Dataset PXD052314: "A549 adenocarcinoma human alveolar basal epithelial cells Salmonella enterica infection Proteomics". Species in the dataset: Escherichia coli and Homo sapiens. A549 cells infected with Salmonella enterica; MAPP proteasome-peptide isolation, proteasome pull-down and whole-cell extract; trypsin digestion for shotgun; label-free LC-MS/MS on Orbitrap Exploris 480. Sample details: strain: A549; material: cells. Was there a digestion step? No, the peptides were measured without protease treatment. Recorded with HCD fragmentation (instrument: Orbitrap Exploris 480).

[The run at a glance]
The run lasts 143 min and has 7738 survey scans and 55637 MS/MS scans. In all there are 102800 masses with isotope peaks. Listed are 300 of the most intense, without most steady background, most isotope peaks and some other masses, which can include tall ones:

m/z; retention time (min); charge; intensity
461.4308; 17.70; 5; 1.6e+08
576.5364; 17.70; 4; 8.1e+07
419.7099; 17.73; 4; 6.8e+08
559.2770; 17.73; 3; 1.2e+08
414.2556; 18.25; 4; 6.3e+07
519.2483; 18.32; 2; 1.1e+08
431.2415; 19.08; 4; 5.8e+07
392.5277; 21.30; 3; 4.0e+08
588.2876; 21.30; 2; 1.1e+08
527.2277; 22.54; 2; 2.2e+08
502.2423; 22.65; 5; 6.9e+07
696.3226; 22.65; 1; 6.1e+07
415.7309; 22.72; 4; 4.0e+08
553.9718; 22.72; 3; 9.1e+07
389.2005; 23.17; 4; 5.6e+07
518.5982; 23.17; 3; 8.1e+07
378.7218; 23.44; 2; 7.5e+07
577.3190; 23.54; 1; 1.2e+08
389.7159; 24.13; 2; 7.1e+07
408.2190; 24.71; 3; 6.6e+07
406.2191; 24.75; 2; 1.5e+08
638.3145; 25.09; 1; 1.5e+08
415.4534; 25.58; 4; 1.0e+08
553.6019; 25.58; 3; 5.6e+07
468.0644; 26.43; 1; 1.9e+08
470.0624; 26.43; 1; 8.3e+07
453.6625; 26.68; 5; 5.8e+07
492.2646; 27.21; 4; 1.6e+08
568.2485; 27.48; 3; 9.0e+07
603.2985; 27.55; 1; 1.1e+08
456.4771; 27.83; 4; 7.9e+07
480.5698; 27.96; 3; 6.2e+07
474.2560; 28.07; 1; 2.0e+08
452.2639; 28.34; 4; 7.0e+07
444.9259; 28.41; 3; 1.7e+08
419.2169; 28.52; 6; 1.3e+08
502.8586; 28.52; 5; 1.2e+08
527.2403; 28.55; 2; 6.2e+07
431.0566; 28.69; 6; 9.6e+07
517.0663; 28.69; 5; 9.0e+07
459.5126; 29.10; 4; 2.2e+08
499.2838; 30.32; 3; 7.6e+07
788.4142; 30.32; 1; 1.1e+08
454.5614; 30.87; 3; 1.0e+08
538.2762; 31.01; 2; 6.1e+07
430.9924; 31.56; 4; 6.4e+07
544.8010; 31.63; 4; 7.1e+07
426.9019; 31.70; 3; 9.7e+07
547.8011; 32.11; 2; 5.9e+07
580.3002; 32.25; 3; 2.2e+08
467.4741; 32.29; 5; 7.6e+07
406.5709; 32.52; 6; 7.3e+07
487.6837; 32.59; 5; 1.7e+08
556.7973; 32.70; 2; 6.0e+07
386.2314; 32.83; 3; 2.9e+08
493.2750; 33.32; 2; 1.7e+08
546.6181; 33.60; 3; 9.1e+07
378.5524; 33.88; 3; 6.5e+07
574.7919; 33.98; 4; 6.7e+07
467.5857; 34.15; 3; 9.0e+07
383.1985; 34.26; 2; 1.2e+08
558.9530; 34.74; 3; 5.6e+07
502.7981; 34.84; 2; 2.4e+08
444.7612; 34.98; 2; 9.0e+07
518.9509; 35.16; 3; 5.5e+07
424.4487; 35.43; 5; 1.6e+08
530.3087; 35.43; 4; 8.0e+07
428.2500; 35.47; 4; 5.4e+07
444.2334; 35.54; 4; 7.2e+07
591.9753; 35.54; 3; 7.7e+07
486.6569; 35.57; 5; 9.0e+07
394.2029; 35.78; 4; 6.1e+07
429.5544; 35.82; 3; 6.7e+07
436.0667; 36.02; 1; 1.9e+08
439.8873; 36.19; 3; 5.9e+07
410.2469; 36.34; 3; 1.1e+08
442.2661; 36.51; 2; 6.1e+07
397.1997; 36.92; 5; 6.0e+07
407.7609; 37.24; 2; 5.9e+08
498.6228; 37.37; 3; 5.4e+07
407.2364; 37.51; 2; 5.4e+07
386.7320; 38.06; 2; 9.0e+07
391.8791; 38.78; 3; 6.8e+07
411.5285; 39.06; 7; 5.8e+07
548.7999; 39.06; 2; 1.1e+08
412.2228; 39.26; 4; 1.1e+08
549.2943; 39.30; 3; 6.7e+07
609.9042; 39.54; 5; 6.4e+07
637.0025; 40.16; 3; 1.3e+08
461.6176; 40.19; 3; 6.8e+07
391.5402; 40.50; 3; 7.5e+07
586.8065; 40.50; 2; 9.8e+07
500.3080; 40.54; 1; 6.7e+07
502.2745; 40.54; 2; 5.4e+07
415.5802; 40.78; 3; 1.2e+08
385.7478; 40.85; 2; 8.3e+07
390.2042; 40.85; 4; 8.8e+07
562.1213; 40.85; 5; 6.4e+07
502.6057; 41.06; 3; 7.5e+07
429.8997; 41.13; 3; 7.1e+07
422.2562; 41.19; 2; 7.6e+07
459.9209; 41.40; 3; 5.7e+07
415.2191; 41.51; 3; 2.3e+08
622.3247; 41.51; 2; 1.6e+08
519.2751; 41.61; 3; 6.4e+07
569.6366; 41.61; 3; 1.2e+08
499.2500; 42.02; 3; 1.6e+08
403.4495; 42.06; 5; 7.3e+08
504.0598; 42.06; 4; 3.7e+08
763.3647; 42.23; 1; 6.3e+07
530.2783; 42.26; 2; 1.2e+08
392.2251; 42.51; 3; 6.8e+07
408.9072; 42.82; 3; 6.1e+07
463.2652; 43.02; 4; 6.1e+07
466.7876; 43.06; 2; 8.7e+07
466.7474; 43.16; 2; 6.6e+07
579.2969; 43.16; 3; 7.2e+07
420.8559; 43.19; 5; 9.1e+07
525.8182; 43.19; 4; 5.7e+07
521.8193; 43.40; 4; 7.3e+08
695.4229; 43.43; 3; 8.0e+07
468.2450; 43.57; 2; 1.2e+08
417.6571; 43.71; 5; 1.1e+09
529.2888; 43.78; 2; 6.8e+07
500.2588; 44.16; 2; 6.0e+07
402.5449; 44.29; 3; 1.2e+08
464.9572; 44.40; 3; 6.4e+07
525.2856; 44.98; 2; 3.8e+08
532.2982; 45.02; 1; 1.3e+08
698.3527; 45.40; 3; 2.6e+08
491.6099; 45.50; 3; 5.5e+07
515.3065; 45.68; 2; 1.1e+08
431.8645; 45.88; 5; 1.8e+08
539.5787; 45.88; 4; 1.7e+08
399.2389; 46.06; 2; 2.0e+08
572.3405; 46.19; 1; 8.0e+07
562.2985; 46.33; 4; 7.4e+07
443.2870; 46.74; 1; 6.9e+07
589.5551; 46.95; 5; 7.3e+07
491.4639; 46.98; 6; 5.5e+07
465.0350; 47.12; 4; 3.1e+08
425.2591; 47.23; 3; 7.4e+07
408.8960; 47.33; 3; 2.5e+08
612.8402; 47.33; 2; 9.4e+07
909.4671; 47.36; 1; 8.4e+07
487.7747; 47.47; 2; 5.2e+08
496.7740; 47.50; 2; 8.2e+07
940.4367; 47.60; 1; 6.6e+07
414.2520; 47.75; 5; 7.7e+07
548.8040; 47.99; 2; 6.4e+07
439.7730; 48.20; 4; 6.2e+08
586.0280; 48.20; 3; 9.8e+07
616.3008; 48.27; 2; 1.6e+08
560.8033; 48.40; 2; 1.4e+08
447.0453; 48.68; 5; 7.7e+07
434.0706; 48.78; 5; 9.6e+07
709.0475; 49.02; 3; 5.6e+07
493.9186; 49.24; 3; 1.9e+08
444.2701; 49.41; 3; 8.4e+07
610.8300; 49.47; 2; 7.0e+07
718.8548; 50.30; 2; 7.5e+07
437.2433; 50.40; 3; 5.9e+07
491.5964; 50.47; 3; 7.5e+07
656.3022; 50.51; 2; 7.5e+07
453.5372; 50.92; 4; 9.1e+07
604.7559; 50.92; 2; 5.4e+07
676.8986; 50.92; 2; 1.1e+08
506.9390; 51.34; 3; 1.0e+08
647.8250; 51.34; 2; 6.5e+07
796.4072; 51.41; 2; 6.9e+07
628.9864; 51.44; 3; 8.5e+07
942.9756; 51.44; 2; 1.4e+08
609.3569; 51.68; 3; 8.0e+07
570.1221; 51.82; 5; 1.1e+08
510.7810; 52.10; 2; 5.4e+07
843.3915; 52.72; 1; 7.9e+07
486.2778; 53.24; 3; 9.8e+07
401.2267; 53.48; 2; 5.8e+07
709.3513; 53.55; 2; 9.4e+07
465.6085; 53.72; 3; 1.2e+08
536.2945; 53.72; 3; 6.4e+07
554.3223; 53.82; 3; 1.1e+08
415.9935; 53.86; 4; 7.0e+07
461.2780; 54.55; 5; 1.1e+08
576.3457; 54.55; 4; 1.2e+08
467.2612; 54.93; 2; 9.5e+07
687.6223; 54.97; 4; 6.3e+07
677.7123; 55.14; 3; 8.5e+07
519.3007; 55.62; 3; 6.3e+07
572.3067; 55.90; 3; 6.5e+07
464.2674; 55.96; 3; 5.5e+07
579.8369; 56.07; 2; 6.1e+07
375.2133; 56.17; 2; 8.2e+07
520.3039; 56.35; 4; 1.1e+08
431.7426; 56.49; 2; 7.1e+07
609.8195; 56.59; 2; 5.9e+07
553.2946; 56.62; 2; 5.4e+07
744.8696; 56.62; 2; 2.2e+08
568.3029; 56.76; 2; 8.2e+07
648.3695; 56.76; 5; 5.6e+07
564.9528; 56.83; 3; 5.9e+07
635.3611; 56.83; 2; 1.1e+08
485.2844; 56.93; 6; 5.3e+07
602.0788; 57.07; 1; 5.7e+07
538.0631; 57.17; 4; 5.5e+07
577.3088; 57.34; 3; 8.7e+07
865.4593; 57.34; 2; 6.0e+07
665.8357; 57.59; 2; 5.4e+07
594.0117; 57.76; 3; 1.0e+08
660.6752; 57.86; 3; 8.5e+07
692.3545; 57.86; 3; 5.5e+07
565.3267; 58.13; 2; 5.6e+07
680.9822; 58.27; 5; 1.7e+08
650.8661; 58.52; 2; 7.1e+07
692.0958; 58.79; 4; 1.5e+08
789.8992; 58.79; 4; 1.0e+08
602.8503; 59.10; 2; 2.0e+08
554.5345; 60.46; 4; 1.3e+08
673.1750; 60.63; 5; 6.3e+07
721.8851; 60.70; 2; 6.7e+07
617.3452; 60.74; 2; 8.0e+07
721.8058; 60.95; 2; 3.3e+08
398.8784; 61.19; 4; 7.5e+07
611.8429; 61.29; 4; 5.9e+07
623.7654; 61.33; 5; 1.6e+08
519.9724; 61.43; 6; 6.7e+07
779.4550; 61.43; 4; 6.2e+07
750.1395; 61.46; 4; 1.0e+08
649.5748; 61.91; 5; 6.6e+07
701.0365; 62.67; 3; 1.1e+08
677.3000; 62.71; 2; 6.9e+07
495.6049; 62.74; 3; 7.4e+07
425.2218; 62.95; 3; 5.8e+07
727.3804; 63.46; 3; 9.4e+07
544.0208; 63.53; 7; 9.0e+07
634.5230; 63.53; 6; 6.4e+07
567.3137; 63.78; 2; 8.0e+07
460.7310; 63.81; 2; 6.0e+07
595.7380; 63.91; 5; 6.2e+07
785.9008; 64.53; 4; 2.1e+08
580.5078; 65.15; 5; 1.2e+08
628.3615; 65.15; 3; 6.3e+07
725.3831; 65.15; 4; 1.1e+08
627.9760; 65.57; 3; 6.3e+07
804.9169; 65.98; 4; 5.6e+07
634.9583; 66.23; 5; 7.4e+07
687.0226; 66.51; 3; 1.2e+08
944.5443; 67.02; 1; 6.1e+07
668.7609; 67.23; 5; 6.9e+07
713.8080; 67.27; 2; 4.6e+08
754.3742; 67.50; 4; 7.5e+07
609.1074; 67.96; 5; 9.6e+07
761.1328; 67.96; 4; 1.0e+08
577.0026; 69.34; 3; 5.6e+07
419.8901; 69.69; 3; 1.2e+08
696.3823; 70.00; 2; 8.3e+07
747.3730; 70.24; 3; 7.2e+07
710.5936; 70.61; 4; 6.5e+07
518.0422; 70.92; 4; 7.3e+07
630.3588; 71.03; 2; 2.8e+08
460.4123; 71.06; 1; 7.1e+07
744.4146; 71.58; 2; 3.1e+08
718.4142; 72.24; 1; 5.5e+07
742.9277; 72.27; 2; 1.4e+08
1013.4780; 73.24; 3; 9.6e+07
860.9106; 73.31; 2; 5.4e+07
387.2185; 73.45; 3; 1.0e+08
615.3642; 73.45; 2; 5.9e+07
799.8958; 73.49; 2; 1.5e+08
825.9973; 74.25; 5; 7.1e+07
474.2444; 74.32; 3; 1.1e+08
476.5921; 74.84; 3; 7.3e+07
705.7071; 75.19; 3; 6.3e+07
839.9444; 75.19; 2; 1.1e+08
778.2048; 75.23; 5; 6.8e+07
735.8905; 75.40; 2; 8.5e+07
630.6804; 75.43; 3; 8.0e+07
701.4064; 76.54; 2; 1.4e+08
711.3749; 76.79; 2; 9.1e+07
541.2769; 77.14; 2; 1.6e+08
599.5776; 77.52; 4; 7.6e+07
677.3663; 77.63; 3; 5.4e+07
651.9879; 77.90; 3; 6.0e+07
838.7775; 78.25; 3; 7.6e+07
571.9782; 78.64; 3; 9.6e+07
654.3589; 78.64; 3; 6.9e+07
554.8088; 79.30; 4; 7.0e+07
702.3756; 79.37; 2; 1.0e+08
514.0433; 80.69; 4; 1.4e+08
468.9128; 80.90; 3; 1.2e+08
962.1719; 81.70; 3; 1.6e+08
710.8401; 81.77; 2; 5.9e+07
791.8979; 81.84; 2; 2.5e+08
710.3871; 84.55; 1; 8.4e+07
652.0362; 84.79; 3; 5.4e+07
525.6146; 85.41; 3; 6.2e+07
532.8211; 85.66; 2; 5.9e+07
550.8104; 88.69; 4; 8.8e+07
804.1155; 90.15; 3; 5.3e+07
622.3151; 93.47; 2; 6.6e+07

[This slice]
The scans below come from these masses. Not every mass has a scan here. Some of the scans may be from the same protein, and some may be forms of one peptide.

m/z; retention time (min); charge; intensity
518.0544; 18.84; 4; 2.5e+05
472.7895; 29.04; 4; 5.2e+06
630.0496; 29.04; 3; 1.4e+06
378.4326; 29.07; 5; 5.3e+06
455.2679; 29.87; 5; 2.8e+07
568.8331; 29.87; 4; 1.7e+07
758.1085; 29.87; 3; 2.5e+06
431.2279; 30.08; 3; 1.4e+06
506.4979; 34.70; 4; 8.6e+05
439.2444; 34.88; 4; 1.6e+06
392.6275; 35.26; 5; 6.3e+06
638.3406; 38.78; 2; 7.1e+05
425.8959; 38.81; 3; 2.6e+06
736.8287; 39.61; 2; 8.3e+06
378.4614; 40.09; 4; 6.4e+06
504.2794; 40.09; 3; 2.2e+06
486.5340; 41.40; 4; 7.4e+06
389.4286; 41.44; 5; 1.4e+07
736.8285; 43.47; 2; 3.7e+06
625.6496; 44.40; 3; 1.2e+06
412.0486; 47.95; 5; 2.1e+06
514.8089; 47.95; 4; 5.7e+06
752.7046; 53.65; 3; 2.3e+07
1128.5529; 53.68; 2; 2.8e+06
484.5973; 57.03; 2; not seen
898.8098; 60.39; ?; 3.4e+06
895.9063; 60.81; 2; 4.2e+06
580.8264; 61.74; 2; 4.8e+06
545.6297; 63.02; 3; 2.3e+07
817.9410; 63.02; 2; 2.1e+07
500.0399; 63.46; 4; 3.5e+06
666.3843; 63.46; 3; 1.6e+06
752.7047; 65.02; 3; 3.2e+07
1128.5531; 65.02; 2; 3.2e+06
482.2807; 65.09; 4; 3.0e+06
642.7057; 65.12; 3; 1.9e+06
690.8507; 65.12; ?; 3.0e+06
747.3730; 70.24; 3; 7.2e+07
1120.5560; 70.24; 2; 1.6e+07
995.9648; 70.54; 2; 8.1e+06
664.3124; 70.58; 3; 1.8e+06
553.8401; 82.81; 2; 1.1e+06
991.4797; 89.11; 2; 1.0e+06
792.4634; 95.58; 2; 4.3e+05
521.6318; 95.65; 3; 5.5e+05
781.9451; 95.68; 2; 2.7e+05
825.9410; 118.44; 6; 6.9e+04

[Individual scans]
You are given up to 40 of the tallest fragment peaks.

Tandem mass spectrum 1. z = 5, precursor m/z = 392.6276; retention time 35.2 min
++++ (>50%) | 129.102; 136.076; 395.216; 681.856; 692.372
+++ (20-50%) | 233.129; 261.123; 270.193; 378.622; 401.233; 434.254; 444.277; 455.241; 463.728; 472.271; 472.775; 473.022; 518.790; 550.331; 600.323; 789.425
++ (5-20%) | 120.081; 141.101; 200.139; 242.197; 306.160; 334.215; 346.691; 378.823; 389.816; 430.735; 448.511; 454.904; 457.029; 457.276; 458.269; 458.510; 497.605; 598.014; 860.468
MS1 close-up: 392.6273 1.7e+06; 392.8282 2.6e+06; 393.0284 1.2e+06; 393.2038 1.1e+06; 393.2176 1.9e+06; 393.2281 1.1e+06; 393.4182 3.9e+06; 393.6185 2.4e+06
Candidate peptides:
#1 APSTM[+15.9949]KIKIIAPPERKY	toss-up
Peak labels: 136.076: imm. Y, 141.101: a2, 346.691: y5 2+, 395.216: y6 2+, 430.735: y7 2+, 550.331: b10 2+, 692.372: y5, 789.425: y6, 860.468: y7

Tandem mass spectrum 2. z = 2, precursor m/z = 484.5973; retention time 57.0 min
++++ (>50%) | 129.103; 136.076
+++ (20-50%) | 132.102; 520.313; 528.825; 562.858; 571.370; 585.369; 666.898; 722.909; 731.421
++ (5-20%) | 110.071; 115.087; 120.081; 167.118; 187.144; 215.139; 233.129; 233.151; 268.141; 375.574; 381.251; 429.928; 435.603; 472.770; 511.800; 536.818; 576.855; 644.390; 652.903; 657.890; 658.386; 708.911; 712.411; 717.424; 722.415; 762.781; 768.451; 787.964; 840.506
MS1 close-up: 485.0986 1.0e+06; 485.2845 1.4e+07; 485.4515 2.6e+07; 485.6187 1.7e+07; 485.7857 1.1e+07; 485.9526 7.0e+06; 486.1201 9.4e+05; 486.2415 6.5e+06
Candidate peptides: not identified

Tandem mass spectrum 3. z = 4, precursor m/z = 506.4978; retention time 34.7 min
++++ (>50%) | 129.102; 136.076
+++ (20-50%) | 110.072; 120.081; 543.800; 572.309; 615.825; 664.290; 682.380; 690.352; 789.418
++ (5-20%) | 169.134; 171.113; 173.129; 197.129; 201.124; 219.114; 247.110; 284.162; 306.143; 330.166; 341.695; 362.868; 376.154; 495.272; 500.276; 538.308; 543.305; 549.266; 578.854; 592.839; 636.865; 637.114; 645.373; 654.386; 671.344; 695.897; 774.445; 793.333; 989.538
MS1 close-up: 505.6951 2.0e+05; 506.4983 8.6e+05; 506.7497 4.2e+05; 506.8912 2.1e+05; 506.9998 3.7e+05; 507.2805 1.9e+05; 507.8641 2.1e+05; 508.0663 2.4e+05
Candidate peptides:
#1 KQEYDESGPSIVHRKCF	near certain
Peak labels: 110.072: imm. H, 120.081: b2-H2O 2+, 136.076: imm. Y, 173.129: int. SI-CO, 201.124: int. SI, 362.868: y9 3+, 495.272: y8 2+, 543.800: y9 2+, 549.266: b4, 572.309: y10 2+, 615.825: y11 2+, 664.290: b5, 671.344: y12-H2O 2+, 690.352: y5, 789.418: y6, 793.333: b6, 989.538: y8

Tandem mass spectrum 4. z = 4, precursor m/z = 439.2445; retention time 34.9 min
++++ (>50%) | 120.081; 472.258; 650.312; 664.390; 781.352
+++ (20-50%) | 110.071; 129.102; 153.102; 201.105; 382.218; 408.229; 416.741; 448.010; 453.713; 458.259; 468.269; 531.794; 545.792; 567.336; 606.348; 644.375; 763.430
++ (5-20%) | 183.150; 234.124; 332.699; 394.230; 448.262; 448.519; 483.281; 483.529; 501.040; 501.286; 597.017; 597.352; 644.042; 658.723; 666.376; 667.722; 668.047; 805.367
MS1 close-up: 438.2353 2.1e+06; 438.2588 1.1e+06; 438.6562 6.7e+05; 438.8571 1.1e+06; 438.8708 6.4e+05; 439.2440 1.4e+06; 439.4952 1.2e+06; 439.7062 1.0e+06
Candidate peptides:
#1 SRSSRAGLQFPVGRVH	very likely
Peak labels: 110.071: imm. H, 120.081: imm. F, 332.699: y6 2+, 408.229: b8 2+, 468.269: y4, 472.258: b9 2+, 545.792: b10 2+, 567.336: y5, 664.390: y6

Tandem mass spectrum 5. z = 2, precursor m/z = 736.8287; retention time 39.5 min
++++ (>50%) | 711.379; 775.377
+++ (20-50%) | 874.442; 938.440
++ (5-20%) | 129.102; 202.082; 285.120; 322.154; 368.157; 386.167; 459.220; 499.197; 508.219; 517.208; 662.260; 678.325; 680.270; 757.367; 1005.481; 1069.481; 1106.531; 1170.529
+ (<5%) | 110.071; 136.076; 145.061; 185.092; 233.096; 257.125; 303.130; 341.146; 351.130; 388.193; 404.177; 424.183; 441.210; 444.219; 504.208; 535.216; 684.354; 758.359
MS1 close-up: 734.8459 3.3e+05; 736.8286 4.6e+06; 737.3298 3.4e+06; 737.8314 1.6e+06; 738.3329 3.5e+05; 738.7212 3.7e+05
Candidate peptides:
#1 SGGTTMYPGIADRM[+15.9949]	near certain
Peak labels: 136.076: imm. Y, 145.061: b2, 202.082: b3, 233.096: int. TM, 285.120: b4-H2O, 303.130: b4, 322.154: y2, 386.167: b5-H2O, 388.193: y7 2+, 404.177: b5, 444.219: y4-CH4SO, 508.219: y4, 517.208: b6-H2O, 535.216: b6, 678.325: y6, 680.270: b7-H2O, 711.379: y7-CH4SO, 757.367: y7-H2O, 775.377: y7, 874.442: y8-CH4SO, 938.440: y8, 1005.481: y9-CH4SO, 1069.481: y9, 1106.531: y10-CH4SO, 1170.529: y10

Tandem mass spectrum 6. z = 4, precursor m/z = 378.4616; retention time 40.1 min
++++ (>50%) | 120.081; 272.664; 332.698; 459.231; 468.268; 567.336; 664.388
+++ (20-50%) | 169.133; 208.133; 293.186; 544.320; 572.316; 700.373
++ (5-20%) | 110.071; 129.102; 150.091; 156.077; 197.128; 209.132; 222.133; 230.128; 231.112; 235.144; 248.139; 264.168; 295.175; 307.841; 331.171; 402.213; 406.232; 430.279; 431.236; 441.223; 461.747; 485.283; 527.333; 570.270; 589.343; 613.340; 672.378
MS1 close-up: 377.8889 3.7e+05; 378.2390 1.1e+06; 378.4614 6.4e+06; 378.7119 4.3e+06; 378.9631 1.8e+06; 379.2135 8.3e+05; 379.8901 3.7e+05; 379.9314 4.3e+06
Against scan 4, this peptide measures about 243.13 Da lighter. Recurring here: scan 4's y4, y5, y6 and y6 2+.
Candidate peptides:
#1 SSRAGLQFPVGRVH	near certain
Peak labels: 110.071: imm. H, 120.081: imm. F, 156.077: y1, 169.133: int. PV-CO, 197.128: int. PV, 222.133: y6 3+, 331.171: b3, 332.698: y6 2+, 402.213: b4, 406.232: y7 2+, 431.236: a5, 441.223: b5-H2O, 459.231: b5, 461.747: y8-NH3 2+, 468.268: y4, 544.320: a6, 567.336: y5, 572.316: b6, 664.388: y6, 672.378: a7, 700.373: b7

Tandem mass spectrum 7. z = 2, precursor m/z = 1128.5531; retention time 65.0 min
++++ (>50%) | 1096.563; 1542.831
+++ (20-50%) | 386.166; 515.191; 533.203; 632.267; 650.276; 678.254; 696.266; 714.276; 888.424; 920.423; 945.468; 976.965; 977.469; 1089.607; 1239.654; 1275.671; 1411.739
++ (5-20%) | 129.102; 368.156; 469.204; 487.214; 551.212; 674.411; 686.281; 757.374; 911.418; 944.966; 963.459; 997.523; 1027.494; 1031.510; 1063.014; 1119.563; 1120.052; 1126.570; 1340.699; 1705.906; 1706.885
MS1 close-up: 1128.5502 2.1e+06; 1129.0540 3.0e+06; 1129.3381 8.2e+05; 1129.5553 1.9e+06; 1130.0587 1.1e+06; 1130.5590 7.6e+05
Candidate peptides:
#1 SGGTTM[+15.9949]YPGIADRMQKEITAL	very likely
Peak labels: 386.166: b5-H2O, 487.214: b6-CH4SO, 533.203: b6-H2O, 551.212: b6, 650.276: b7-CH4SO, 674.411: y6, 686.281: a7, 696.266: b7-H2O, 714.276: b7, 911.418: b17-H2O 2+, 920.423: b17 2+, 976.965: b18 2+, 977.469: b18 2+ iso1, 1027.494: b19 2+, 1063.014: b20 2+, 1089.607: y9, 1119.563: prec-H2O 2+, 1120.052: prec-NH3 2+, 1275.671: y11, 1542.831: y14, 1705.906: y15

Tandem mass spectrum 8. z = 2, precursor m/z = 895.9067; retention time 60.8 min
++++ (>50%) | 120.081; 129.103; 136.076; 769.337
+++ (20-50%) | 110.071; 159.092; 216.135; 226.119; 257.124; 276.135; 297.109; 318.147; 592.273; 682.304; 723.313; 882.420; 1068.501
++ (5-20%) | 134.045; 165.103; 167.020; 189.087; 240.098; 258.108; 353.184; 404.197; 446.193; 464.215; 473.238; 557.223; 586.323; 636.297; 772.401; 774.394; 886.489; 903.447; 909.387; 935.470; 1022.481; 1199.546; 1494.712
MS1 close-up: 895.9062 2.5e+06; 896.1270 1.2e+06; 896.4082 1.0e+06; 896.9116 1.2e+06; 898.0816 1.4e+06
Candidate peptides:
#1 STFQQMWISKQEYD	near certain
Peak labels: 120.081: imm. F, 134.045: y1, 136.076: imm. Y, 159.092: imm. W, 189.087: b2, 216.135: int. SK, 240.098: int. QE-H2O, 257.124: int. QQ, 258.108: int. QE, 276.135: int. FQ, 297.109: y2, 318.147: b3-H2O, 464.215: b4, 473.238: int. SKQE, 592.273: b5, 682.304: y5, 723.313: b6, 769.337: y6, 882.420: y7, 909.387: b7, 1022.481: b8, 1068.501: y8, 1199.546: y9, 1494.712: b12

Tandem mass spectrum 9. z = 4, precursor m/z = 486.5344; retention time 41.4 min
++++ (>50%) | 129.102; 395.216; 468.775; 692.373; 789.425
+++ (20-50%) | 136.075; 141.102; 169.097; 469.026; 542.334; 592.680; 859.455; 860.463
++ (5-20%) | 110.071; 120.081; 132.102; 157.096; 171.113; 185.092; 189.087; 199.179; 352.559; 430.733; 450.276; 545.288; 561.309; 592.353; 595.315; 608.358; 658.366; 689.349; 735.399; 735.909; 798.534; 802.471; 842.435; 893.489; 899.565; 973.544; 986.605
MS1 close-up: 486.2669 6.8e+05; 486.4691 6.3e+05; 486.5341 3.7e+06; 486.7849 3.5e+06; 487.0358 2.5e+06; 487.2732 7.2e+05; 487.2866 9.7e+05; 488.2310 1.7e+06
Candidate peptides:
#1 APSTMKIKIIAPPERKY	very likely
Peak labels: 136.075: imm. Y, 141.102: a2, 157.096: int. PS-CO, 169.097: b2, 185.092: int. PS, 189.087: int. ST, 395.216: y6 2+, 430.733: y7 2+, 450.276: b13 3+, 468.775: y16 4+, 469.026: y16 4+ iso1, 542.334: b10 2+, 592.353: y15 3+, 595.315: y4, 692.373: y5, 789.425: y6, 860.463: y7, 973.544: y8

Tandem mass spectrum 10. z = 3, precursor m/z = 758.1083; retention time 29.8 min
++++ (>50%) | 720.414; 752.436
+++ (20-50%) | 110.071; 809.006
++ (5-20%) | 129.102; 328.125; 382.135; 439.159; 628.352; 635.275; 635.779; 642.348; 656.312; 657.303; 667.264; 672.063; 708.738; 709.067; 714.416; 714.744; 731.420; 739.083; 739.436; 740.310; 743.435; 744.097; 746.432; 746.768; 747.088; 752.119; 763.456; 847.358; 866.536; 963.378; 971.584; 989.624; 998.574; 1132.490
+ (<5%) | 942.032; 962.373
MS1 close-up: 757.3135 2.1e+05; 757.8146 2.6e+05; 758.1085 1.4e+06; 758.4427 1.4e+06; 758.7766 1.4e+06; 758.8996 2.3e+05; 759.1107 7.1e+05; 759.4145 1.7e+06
Candidate peptides:
#1 AGNAARDNKKTRIIPRHLQL	toss-up
Peak labels: 110.071: imm. H, 642.348: b12 2+, 656.312: b7, 746.432: y6-NH3, 752.436: prec-NH3 3+, 763.456: y6, 809.006: y13 2+, 942.032: b17-NH3 2+, 971.584: y16-NH3 2+, 989.624: y8, 998.574: b18-NH3 2+

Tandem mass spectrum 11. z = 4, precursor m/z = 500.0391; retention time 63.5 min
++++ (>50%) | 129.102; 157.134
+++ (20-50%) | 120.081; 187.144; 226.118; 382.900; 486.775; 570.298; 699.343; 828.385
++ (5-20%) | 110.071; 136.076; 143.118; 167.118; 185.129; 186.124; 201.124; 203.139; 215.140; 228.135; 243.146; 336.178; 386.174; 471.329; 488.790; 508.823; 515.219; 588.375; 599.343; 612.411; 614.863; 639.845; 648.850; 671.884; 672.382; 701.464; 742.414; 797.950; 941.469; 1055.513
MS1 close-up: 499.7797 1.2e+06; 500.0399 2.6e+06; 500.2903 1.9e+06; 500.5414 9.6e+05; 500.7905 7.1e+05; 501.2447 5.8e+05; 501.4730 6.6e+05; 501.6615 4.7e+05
Candidate peptides:
#1 AIRNDEELNKLLGKVTIA	near certain
Peak labels: 157.134: a2, 167.118: b2-H2O, 185.129: b2, 203.139: y2, 515.219: int. RNDE, 570.298: b5, 588.375: y6, 639.845: b11-H2O 2+, 648.850: b11 2+, 699.343: b6, 797.950: b14 2+, 828.385: b7, 941.469: b8, 1055.513: b9

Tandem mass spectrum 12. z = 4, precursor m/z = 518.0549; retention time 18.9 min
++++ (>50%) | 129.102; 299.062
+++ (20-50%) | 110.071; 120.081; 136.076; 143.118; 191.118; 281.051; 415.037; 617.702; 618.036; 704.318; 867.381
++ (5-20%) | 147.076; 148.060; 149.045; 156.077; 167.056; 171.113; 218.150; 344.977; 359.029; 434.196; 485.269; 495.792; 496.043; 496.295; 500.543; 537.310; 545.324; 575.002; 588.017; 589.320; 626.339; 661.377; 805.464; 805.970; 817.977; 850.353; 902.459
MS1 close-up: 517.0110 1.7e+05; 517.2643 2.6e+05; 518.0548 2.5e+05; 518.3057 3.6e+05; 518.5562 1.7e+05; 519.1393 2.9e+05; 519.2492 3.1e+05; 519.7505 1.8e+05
Candidate peptides:
#1 AFKLAQESGRKKVTAVHKA	toss-up
Peak labels: 110.071: imm. H, 120.081: imm. F, 191.118: a2, 218.150: y2, 537.310: y15 3+, 575.002: y16 3+, 617.702: y17 3+, 618.036: y17 3+ iso1, 805.464: y15 2+, 805.970: y15 2+ iso1

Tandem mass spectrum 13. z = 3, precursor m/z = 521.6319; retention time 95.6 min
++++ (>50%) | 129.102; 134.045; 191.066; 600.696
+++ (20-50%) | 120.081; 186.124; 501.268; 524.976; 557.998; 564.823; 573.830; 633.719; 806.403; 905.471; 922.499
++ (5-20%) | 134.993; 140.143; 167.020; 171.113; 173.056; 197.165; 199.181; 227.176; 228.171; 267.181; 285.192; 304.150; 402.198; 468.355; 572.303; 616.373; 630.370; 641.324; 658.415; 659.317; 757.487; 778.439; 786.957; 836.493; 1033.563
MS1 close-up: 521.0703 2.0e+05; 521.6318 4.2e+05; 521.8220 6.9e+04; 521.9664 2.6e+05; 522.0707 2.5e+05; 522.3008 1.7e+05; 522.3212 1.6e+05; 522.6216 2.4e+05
Candidate peptides:
#1 KGTDVASFVKLILGD	near certain
Peak labels: 120.081: imm. F, 134.045: y1, 171.113: int. VA, 173.056: y2-H2O, 186.124: b2, 191.066: y2, 199.181: int. LI-CO, 227.176: int. LI, 228.171: int. VK, 304.150: y3, 402.198: b4, 468.355: int. KLIL, 501.268: b5, 564.823: b11-H2O 2+, 572.303: b6, 573.830: b11 2+, 630.370: b12 2+, 641.324: b7-H2O, 658.415: y6, 757.487: y7, 806.403: b8, 905.471: b9, 1033.563: b10

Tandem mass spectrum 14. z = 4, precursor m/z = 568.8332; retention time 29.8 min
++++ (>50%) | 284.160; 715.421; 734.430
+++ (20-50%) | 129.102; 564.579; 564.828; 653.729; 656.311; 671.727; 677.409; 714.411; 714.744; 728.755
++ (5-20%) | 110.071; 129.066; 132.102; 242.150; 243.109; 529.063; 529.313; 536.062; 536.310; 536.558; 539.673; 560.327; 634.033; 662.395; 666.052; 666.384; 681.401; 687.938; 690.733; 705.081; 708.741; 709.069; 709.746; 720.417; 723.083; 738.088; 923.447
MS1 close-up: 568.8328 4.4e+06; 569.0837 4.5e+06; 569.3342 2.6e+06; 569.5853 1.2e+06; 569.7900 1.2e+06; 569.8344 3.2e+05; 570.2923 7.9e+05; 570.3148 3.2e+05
Candidate peptides:
#1 AGNAARDNKKTRIIPRHLQL	near certain
Peak labels: 110.071: imm. H, 129.066: b2, 132.102: y1, 242.150: y2-H2O, 243.109: b3, 536.310: b15 3+, 539.673: y13 3+, 564.579: prec-NH3 4+, 564.828: prec-NH3 4+ iso1, 634.033: b17 3+, 653.729: y16 3+, 656.311: b7, 671.727: b18 3+, 677.409: y17 3+, 687.938: y11 2+, 714.411: b19 3+, 714.744: b19 3+ iso1, 715.421: y18 3+, 734.430: y19 3+

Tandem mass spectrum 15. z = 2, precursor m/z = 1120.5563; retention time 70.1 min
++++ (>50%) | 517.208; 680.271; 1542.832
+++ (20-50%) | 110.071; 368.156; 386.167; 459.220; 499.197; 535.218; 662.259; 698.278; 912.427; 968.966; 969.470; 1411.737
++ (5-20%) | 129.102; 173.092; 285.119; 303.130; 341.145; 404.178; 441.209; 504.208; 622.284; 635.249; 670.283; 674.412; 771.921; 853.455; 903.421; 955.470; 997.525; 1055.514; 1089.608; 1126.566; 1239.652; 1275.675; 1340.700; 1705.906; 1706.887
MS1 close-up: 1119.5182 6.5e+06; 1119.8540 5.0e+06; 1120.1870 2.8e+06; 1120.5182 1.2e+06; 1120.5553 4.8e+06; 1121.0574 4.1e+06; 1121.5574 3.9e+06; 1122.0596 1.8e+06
Compared with scan 7, this peptide measures about 15.99 Da lighter. The peaks in common include scan 7's y6, y9, y11, y14 and y15. Moved by the same mass, divided by the ion's charge: scan 7's b6 to 535.218, b7 to 698.278, b17 2+ to 912.427, b18 2+ to 968.966.
Candidate peptides:
#1 SGGTTMYPGIADRMQKEITAL	very likely
Peak labels: 173.092: int. TA, 285.119: b4-H2O, 303.130: b4, 386.167: b5-H2O, 404.178: b5, 517.208: b6-H2O, 535.218: b6, 670.283: a7, 674.412: y6, 680.271: b7-H2O, 698.278: b7, 771.921: y14 2+, 853.455: y15 2+, 903.421: b17-H2O 2+, 912.427: b17 2+, 968.966: b18 2+, 969.470: b18 2+ iso1, 1089.608: y9, 1275.675: y11, 1542.832: y14, 1705.906: y15

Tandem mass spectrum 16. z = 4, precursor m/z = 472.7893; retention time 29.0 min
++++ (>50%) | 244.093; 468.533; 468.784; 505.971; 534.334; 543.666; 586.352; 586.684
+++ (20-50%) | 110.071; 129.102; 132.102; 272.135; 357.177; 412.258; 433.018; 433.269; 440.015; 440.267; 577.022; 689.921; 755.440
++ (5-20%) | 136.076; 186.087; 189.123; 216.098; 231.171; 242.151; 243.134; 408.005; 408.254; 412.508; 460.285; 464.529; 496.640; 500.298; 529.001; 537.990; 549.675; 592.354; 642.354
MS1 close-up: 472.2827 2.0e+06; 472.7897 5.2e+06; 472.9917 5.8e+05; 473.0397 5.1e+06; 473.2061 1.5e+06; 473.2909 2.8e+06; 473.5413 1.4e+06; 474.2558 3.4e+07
Relative to scan 14, the neutral mass is about 384.18 Da lighter. Shared peaks include that scan's y1. Shifted by that mass, divided by the ion's charge: that scan's b7 to 272.135 (b2 here), b15 3+ to 408.254 (b10 3+ here), b17 3+ to 505.971 (b12 3+ here), b18 3+ to 543.666 (b13 3+ here), b19 3+ to 586.352 (b14 3+ here).
Candidate peptides:
#1 RDNKKTRIIPRHLQL	very likely
Peak labels: 110.071: imm. H, 132.102: y1, 242.151: y2-H2O, 243.134: y2-NH3, 272.135: b2, 408.254: b10 3+, 460.285: b11 3+, 468.533: prec-NH3 4+, 468.784: prec-NH3 4+ iso1, 505.971: b12 3+, 543.666: b13 3+, 586.352: b14 3+, 586.684: b14 3+ iso1, 689.921: b11 2+

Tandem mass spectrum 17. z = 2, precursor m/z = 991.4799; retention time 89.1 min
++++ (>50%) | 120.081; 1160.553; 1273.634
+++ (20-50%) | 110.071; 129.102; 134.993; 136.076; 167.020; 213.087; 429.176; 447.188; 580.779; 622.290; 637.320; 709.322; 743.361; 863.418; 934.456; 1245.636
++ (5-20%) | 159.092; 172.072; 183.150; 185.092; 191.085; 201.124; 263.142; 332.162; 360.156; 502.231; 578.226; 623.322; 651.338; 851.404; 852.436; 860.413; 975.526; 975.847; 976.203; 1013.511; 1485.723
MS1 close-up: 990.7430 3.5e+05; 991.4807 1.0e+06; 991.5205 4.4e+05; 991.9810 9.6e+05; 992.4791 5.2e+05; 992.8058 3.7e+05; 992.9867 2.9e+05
Candidate peptides:
#1 [+42.0106]-AFPHRPDAPELPDFSML	very likely
Peak labels: 110.071: imm. H, 120.081: imm. F, 185.092: int. PD-CO, 213.087: int. PD, 263.142: y2, 332.162: y3-H2O, 360.156: int. PDF, 447.188: int. PDFS, 578.226: int. PDFSM, 580.779: b10 2+, 637.320: b11 2+, 651.338: b5, 709.322: y6, 743.361: b13 2+, 851.404: b15-H2O 2+, 860.413: b15 2+, 863.418: b7, 934.456: b8, 1160.553: b10, 1245.636: a11, 1273.634: b11, 1485.723: b13

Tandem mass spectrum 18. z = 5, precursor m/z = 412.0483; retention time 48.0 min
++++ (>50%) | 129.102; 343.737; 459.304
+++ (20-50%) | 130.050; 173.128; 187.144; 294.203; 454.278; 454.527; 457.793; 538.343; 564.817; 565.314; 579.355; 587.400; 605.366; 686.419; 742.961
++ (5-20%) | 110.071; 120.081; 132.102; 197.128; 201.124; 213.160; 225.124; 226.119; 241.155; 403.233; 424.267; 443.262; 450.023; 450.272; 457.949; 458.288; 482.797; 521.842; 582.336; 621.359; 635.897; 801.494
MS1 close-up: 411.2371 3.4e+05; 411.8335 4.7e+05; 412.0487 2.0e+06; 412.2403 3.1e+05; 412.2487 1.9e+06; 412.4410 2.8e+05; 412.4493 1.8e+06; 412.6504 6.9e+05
Candidate peptides:
#1 [+42.0106]-SLSNKLTLDKLDVKGKRV	near certain
Peak labels: 130.050: b1, 173.128: int. LS-CO, 201.124: int. LS, 225.124: b2-H2O, 294.203: y5 2+, 343.737: y6 2+, 424.267: y11 3+, 443.262: int. LSNK, 457.793: y8 2+, 457.949: y12 3+, 458.288: y12 3+ iso1, 459.304: y4, 521.842: y9 2+, 538.343: y14 3+, 579.355: y10 2+, 587.400: y5, 605.366: y16 3+, 635.897: y11 2+, 686.419: y12 2+, 742.961: y13 2+, 801.494: y7

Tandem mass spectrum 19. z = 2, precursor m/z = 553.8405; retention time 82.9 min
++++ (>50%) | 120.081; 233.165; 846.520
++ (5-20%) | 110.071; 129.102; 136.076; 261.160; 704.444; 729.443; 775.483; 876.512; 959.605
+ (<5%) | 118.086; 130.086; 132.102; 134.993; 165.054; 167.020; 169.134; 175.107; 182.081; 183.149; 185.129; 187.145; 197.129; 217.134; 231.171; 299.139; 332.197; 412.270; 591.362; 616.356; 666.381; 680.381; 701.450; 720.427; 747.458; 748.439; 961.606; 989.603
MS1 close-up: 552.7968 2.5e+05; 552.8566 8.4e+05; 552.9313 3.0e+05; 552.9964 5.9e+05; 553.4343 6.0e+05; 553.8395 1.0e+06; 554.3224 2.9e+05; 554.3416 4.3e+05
Candidate peptides:
#1 FIAAIRGFLV	near certain
Peak labels: 118.086: y1, 120.081: imm. F, 185.129: int. IA, 231.171: y2, 233.165: a2, 261.160: b2, 332.197: b3, 412.270: int. AAIR, 591.362: y5, 701.450: a7, 704.444: y6, 729.443: b7, 775.483: y7, 846.520: y8, 876.512: b8, 959.605: y9, 989.603: b9

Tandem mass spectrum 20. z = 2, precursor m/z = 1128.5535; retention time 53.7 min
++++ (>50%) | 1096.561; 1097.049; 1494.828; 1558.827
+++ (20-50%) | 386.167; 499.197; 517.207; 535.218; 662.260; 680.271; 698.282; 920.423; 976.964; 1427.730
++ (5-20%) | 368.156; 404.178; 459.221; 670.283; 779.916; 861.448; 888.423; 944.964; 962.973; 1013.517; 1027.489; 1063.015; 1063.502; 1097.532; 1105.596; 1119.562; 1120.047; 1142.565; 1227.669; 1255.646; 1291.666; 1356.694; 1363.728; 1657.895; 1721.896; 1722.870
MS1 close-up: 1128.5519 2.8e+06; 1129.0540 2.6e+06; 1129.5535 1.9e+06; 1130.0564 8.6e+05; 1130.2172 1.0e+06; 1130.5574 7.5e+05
Same precursor as scan 7, but 11 min earlier. A modification may sit on another residue here, which would move the fragments between the two sites. Recurring here: scan 7's b17 2+, b18 2+, b19 2+ and b20 2+.
Candidate peptides:
#1 SGGTTMYPGIADRM[+15.9949]QKEITAL	very likely
Peak labels: 386.167: b5-H2O, 404.178: b5, 517.207: b6-H2O, 535.218: b6, 670.283: a7, 680.271: b7-H2O, 698.282: b7, 779.916: y14 2+, 861.448: y15 2+, 920.423: b17 2+, 976.964: b18 2+, 1027.489: b19 2+, 1063.015: b20 2+, 1096.561: prec-CH4SO 2+, 1105.596: y9, 1120.047: prec-NH3 2+, 1227.669: y11-CH4SO, 1291.666: y11, 1494.828: y14-CH4SO, 1558.827: y14, 1657.895: y15-CH4SO, 1721.896: y15

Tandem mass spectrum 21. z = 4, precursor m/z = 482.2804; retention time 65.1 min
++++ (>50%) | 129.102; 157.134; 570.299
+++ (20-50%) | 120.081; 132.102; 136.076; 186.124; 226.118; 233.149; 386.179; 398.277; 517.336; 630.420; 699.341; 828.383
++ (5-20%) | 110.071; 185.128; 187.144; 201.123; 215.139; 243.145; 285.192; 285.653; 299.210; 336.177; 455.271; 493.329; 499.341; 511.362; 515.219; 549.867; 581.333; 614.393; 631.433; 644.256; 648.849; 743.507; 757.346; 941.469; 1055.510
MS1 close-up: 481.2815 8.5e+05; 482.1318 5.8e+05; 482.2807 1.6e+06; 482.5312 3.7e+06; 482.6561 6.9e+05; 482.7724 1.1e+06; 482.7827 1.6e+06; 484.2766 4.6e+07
Relative to scan 11, the neutral mass is about 71.03 Da lighter. Shared peaks include that scan's b2, b5, b6, b7, b8, b9 and b11 2+. Shifted by that mass: that scan's y2 to 132.102 (y1 here), y6 to 517.336 (y5 here).
Candidate peptides:
#1 AIRNDEELNKLLGKVTI	near certain
Peak labels: 132.102: y1, 157.134: a2, 185.128: b2, 186.124: int. GK, 201.123: int. VT, 215.139: y2-H2O, 233.149: y2, 243.145: int. NK, 285.192: int. GKV, 285.653: b5 2+, 299.210: int. LGK, 386.179: int. RND, 398.277: int. LGKV, 455.271: b4, 493.329: y9 2+, 515.219: int. RNDE, 517.336: y5, 549.867: y10 2+, 570.299: b5, 581.333: y15 3+, 614.393: y11 2+, 630.420: y6, 648.849: b11 2+, 699.341: b6, 743.507: y7, 828.383: b7, 941.469: b8, 1055.510: b9

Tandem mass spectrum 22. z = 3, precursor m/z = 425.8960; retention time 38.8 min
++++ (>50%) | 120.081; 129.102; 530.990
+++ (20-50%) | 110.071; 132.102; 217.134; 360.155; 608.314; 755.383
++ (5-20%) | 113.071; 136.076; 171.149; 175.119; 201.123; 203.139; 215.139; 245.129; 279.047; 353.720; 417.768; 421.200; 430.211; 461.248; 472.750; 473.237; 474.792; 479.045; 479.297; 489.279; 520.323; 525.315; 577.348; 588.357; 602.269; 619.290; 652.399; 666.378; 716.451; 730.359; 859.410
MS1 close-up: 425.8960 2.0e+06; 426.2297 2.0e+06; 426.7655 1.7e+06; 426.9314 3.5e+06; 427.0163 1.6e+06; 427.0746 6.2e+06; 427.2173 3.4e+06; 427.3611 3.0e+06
Candidate peptides:
#1 ADRMQKEITAL	very likely
Peak labels: 132.102: y1, 203.139: y2, 421.200: b7-H2O 2+, 430.211: b7 2+, 602.269: b5, 730.359: b6, 859.410: b7

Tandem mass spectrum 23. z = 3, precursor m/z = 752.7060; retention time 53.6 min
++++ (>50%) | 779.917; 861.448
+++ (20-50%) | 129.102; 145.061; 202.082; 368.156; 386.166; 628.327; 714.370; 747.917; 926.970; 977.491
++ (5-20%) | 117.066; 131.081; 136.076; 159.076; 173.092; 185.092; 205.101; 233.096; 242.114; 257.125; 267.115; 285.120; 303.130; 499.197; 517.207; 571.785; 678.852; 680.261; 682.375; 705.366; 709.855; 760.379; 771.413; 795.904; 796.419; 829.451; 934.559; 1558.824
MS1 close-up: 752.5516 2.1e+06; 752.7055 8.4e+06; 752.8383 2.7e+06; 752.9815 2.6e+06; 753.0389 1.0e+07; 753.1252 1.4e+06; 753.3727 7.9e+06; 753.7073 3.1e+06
Same neutral mass as scan 20, in a different charge state and at about the same time. The peaks in common include scan 20's y14, y14 2+ and y15 2+.
Candidate peptides:
#1 SGGTTMYPGIADRM[+15.9949]QKEITAL	very likely
Peak labels: 117.066: a2, 131.081: int. GT-CO, 136.076: imm. Y, 145.061: b2, 159.076: int. GT, 173.092: int. TA, 202.082: b3, 205.101: int. TM-CO, 233.096: int. TM, 285.120: b4-H2O, 303.130: b4, 386.166: b5-H2O, 517.207: b6-H2O, 747.917: y14-CH4SO 2+, 779.917: y14 2+, 829.451: y15-CH4SO 2+, 861.448: y15 2+, 926.970: y16 2+, 977.491: y17 2+, 1558.824: y14

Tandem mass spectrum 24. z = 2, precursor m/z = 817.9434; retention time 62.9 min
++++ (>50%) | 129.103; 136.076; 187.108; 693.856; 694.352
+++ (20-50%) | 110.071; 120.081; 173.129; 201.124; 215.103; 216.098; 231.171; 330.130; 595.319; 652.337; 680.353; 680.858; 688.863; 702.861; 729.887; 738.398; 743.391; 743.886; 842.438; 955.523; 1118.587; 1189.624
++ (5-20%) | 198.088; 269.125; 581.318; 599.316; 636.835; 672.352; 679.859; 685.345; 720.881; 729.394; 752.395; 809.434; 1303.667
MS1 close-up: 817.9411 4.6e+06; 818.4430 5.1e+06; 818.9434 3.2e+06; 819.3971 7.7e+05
Candidate peptides:
#1 DVDIRKDLYANTVL	near certain
Peak labels: 136.076: imm. Y, 173.129: int. TV-CO, 187.108: a2, 198.088: int. NT-H2O, 201.124: int. TV, 215.103: b2, 216.098: int. NT, 231.171: y2, 330.130: b3, 595.319: b10 2+, 599.316: b5, 652.337: b11 2+, 693.856: b12-H2O 2+, 694.352: b12-NH3 2+, 702.861: b12 2+, 743.391: b13-H2O 2+, 743.886: b13-NH3 2+, 752.395: b13 2+, 809.434: prec-NH3 2+, 842.438: b7, 955.523: b8, 1118.587: b9, 1189.624: b10, 1303.667: b11

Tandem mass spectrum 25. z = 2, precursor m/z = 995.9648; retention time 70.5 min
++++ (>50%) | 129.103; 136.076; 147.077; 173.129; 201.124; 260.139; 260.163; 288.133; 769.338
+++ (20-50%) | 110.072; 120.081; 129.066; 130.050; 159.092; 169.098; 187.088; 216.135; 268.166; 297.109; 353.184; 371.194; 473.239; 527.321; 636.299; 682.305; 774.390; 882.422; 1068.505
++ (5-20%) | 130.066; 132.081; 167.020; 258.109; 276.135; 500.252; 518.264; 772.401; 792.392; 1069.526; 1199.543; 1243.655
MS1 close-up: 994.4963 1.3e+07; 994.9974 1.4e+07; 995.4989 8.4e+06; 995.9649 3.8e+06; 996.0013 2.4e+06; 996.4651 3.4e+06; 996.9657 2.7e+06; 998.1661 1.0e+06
Relative to scan 8, this peptide measures about 200.12 Da heavier. Shared peaks include scan 8's y2, y5, y6, y7, y8 and y9. Shifted by that mass: that scan's b5 to 792.392 (b7 here).
Candidate peptides:
#1 SLSTFQQMWISKQEYD	very likely
Peak labels: 120.081: imm. F, 136.076: imm. Y, 159.092: imm. W, 173.129: a2, 201.124: b2, 216.135: int. SK, 258.109: int. QE, 260.163: a3, 276.135: int. FQ, 297.109: y2, 371.194: b4-H2O, 473.239: int. SKQE, 518.264: b5-H2O, 682.305: y5, 769.338: y6, 792.392: b7, 882.422: y7, 1068.505: y8, 1199.543: y9

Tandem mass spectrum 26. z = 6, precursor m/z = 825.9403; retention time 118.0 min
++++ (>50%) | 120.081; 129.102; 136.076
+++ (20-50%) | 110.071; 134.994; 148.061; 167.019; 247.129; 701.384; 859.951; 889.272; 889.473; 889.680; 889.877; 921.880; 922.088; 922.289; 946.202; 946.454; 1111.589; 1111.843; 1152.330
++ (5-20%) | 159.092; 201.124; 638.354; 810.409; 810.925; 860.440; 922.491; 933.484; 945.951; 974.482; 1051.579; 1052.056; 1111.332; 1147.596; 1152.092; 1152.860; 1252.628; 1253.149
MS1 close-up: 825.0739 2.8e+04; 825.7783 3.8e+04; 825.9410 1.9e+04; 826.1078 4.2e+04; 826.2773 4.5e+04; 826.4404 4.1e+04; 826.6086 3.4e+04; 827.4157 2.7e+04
Candidate peptides: no peptide assigned

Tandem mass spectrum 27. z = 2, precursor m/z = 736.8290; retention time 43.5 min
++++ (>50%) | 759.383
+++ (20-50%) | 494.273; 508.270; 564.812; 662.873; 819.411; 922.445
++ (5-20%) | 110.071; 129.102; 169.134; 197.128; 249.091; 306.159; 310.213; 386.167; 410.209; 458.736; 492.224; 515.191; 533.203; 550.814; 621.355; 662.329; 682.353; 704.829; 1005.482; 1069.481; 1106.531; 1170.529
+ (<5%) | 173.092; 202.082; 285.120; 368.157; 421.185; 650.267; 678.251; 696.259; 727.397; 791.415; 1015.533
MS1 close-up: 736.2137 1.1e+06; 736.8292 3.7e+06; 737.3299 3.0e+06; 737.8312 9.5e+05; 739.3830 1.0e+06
The same precursor as scan 5, but 4 min later. A modification may sit on another residue here, which would move the fragments between the two sites. The peaks in common include scan 5's b3, y9 and y10.
Candidate peptides:
#1 SGGTTM[+15.9949]YPGIADRM	near certain
Peak labels: 202.082: b3, 249.091: int. TM[+15.9949], 285.120: b4-H2O, 306.159: y2, 386.167: b5-H2O, 421.185: y3, 492.224: y4, 533.203: b6-H2O, 662.329: y6, 696.259: b7-H2O, 704.829: prec-CH4SO 2+, 759.383: y7, 922.445: y8, 1005.482: y9-CH4SO, 1069.481: y9, 1106.531: y10-CH4SO, 1170.529: y10

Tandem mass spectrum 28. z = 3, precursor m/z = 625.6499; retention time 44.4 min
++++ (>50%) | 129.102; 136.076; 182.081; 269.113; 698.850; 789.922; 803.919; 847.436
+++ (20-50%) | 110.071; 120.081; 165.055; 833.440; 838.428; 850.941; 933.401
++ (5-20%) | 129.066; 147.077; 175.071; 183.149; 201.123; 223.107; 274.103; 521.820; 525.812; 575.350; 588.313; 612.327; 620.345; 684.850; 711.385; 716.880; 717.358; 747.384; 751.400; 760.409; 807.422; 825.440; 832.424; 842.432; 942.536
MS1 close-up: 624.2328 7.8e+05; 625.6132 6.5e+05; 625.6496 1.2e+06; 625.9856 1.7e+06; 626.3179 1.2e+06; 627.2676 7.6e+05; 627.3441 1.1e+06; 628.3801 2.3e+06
Candidate peptides:
#1 SSSSGGRGGAEPRPLPLSY	very likely
Peak labels: 129.066: int. GA, 136.076: imm. Y, 147.077: a2, 175.071: b2, 182.081: y1, 201.123: int. LS, 269.113: y2, 698.850: b15 2+, 747.384: b16 2+, 803.919: b17 2+, 807.422: y16 2+, 838.428: b18-H2O 2+, 842.432: y17-NH3 2+, 847.436: b18 2+, 850.941: y17 2+, 933.401: b11, 942.536: y8

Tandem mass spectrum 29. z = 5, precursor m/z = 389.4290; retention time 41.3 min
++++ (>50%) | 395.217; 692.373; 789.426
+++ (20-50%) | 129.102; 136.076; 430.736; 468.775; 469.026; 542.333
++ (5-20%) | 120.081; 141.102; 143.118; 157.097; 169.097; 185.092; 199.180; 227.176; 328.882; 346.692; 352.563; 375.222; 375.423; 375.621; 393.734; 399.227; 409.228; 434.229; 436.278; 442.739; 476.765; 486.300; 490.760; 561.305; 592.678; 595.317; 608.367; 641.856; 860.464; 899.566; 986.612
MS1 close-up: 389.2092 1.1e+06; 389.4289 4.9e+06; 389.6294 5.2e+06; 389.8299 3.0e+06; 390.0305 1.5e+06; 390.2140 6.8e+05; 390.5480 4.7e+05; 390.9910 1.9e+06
Same neutral mass as scan 9, at another charge and at about the same time. The peaks in common include that scan's b2, b10 2+, y4, y5, y6, y6 2+, y7 and y7 2+.
Candidate peptides:
#1 APSTMKIKIIAPPERKY	very likely
Peak labels: 136.076: imm. Y, 141.102: a2, 157.097: int. PS-CO, 169.097: b2, 185.092: int. PS, 199.180: int. II-CO, 227.176: int. II, 346.692: y5 2+, 375.222: y16 5+, 375.423: y16 5+ iso1, 375.621: y16 5+ iso2, 395.217: y6 2+, 430.736: y7 2+, 542.333: b10 2+, 595.317: y4, 692.373: y5, 789.426: y6, 860.464: y7

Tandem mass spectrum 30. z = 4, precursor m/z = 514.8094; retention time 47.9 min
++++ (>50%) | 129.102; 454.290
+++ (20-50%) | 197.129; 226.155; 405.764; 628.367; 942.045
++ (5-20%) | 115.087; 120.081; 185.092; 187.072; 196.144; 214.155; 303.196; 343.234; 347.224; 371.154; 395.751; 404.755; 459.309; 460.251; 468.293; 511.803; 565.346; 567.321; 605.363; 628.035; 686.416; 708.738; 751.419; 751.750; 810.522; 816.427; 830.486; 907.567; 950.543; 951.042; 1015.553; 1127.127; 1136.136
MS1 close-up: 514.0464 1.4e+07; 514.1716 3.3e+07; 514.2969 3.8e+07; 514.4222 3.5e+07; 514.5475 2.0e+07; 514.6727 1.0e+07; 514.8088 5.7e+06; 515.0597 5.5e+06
The same neutral mass as scan 18, in a different charge state and at about the same time. Recurring here: that scan's y4, y12 2+ and y16 3+.
Candidate peptides:
#1 [+42.0106]-SLSNKLTLDKLDVKGKRV	toss-up
Peak labels: 459.309: y4, 605.363: y16 3+, 628.367: b11 2+, 686.416: y12 2+

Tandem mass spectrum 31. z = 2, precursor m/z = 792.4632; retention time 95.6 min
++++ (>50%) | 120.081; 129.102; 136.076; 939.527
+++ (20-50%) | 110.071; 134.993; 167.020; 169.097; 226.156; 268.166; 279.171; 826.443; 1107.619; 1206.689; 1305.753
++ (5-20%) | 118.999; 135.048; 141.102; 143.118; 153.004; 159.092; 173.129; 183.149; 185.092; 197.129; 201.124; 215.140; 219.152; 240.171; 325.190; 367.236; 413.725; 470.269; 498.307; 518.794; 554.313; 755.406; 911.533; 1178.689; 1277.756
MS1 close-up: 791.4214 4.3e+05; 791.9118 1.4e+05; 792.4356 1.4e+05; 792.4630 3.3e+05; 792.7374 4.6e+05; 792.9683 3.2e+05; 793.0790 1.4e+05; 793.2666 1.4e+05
Candidate peptides:
#1 RLLDGEAALPAVVFL	near certain
Peak labels: 120.081: imm. F, 141.102: int. PA-CO, 169.097: int. PA, 268.166: int. PAV, 279.171: y2, 367.236: int. PAVV, 413.725: b8 2+, 470.269: b9 2+, 498.307: b4, 518.794: b10 2+, 554.313: b11 2+, 755.406: b7, 826.443: b8, 911.533: a9, 939.527: b9, 1107.619: b11, 1178.689: a12, 1206.689: b12, 1277.756: a13, 1305.753: b13

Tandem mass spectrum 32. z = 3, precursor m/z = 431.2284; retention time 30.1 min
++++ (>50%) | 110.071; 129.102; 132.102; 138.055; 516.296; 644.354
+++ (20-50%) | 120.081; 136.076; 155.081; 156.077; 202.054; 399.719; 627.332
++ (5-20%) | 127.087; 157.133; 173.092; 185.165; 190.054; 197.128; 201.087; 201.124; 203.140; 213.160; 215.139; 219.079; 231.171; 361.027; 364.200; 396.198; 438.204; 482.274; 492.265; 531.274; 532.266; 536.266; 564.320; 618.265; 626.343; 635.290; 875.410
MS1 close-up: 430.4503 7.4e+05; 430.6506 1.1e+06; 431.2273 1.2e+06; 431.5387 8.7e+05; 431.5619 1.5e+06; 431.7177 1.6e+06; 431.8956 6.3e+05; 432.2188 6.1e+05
Relative to scan 22, this peptide measures about 16.00 Da heavier. The peaks in common include scan 22's y1 and y2. Shifted by that mass, divided by the ion's charge: scan 22's b5 to 618.265, b7 to 875.410, b7 2+ to 438.204.
Candidate peptides:
#1 ADRM[+15.9949]QKEITAL	likely
Peak labels: 132.102: y1, 203.140: y2, 438.204: b7 2+, 536.266: b9-H2O 2+, 618.265: b5, 875.410: b7

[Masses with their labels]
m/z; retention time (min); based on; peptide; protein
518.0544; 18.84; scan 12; AFKLAQESGRKKVTAVHKA (uncertain); IDH3G, if the peptide is right
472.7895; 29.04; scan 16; RDNKKTRIIPRHLQL; H2AC18 (or a close relative)
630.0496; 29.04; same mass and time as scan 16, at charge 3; RDNKKTRIIPRHLQL; H2AC18 (or a close relative)
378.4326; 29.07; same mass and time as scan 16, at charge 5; RDNKKTRIIPRHLQL; H2AC18 (or a close relative)
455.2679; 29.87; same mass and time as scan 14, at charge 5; AGNAARDNKKTRIIPRHLQL; H2AC18 (or a close relative)
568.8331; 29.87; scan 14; AGNAARDNKKTRIIPRHLQL; H2AC18 (or a close relative)
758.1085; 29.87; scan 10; AGNAARDNKKTRIIPRHLQL (uncertain); H2AC18 (or a close relative), if the peptide is right
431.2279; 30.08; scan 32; ADRM[+15.9949]QKEITAL (uncertain); ACTB (or a close relative), if the peptide is right
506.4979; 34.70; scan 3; KQEYDESGPSIVHRKCF; ACTB (or a close relative)
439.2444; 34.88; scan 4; SRSSRAGLQFPVGRVH; H2AC18 (or a close relative)
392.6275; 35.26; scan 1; APSTM[+15.9949]KIKIIAPPERKY (uncertain); ACTB (or a close relative), if the peptide is right
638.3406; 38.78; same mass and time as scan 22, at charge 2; ADRMQKEITAL; ACTB (or a close relative)
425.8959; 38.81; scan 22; ADRMQKEITAL; ACTB (or a close relative)
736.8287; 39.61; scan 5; SGGTTMYPGIADRM[+15.9949]; ACTB (or a close relative)
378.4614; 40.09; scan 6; SSRAGLQFPVGRVH; H2AC18 (or a close relative)
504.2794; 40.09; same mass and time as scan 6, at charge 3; SSRAGLQFPVGRVH; H2AC18 (or a close relative)
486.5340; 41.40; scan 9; APSTMKIKIIAPPERKY; ACTB (or a close relative)
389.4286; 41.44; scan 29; APSTMKIKIIAPPERKY; ACTB (or a close relative)
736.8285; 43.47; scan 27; SGGTTM[+15.9949]YPGIADRM; ACTB (or a close relative)
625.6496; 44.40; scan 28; SSSSGGRGGAEPRPLPLSY; ABHD11
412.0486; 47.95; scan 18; [+42.0106]-SLSNKLTLDKLDVKGKRV; PGK1
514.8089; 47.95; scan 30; [+42.0106]-SLSNKLTLDKLDVKGKRV (uncertain); PGK1, if the peptide is right
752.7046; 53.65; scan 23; SGGTTMYPGIADRM[+15.9949]QKEITAL; ACTB (or a close relative)
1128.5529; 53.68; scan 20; SGGTTMYPGIADRM[+15.9949]QKEITAL; ACTB (or a close relative)
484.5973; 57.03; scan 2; unassigned; -
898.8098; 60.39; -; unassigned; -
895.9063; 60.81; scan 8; STFQQMWISKQEYD; ACTB (or a close relative)
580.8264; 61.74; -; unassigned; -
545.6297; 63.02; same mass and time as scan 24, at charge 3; DVDIRKDLYANTVL; ACTB (or a close relative)
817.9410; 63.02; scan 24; DVDIRKDLYANTVL; ACTB (or a close relative)
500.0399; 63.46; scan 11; AIRNDEELNKLLGKVTIA; H2AC18 (or a close relative)
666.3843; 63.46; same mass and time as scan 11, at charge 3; AIRNDEELNKLLGKVTIA; H2AC18 (or a close relative)
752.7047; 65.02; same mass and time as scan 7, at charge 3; SGGTTM[+15.9949]YPGIADRMQKEITAL; ACTB (or a close relative)
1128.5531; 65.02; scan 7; SGGTTM[+15.9949]YPGIADRMQKEITAL; ACTB (or a close relative)
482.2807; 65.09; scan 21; AIRNDEELNKLLGKVTI; H2AC18 (or a close relative)
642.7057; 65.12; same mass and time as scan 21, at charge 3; AIRNDEELNKLLGKVTI; H2AC18 (or a close relative)
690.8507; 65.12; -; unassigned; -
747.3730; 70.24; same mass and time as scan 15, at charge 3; SGGTTMYPGIADRMQKEITAL; ACTB (or a close relative)
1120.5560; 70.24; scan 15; SGGTTMYPGIADRMQKEITAL; ACTB (or a close relative)
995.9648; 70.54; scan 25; SLSTFQQMWISKQEYD; ACTB (or a close relative)
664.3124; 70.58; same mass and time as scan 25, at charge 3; SLSTFQQMWISKQEYD; ACTB (or a close relative)
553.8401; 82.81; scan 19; FIAAIRGFLV; ABHD11
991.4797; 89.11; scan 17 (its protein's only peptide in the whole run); [+42.0106]-AFPHRPDAPELPDFSML; VPS33B (rests on one peptide)
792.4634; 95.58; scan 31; RLLDGEAALPAVVFL; ABHD11
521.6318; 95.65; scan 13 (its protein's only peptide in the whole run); KGTDVASFVKLILGD; MAP2K6 (rests on one peptide)
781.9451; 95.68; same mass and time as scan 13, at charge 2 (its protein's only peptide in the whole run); KGTDVASFVKLILGD; MAP2K6 (rests on one peptide)
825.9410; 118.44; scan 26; unassigned; -

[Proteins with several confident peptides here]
- Scans 3, 5, 7, 8, 9, 15, 20, 22, 23, 24, 25, 27 and 29: 8 peptides of Actin, cytoplasmic 1 (ACTB, P60709). These scans cover residues 286-337 and 348-375 of its 375 residues. Each could also come from a close relative. Scans 1 and 32 may belong here too.
- Scans 4, 6, 11, 14, 16 and 21: 6 peptides of Histone H2A type 2-A (H2AC18, Q6FI13). These scans cover residues 17-32 and 67-104 of its 130 residues. Each could also come from a close relative. Scan 10 may belong here too.
- Scans 19, 28 and 31: 3 peptides of sn-1-specific diacylglycerol lipase ABHD11 (ABHD11, Q8NFV4). These scans cover residues 30-63 and 297-306 of its 306 residues.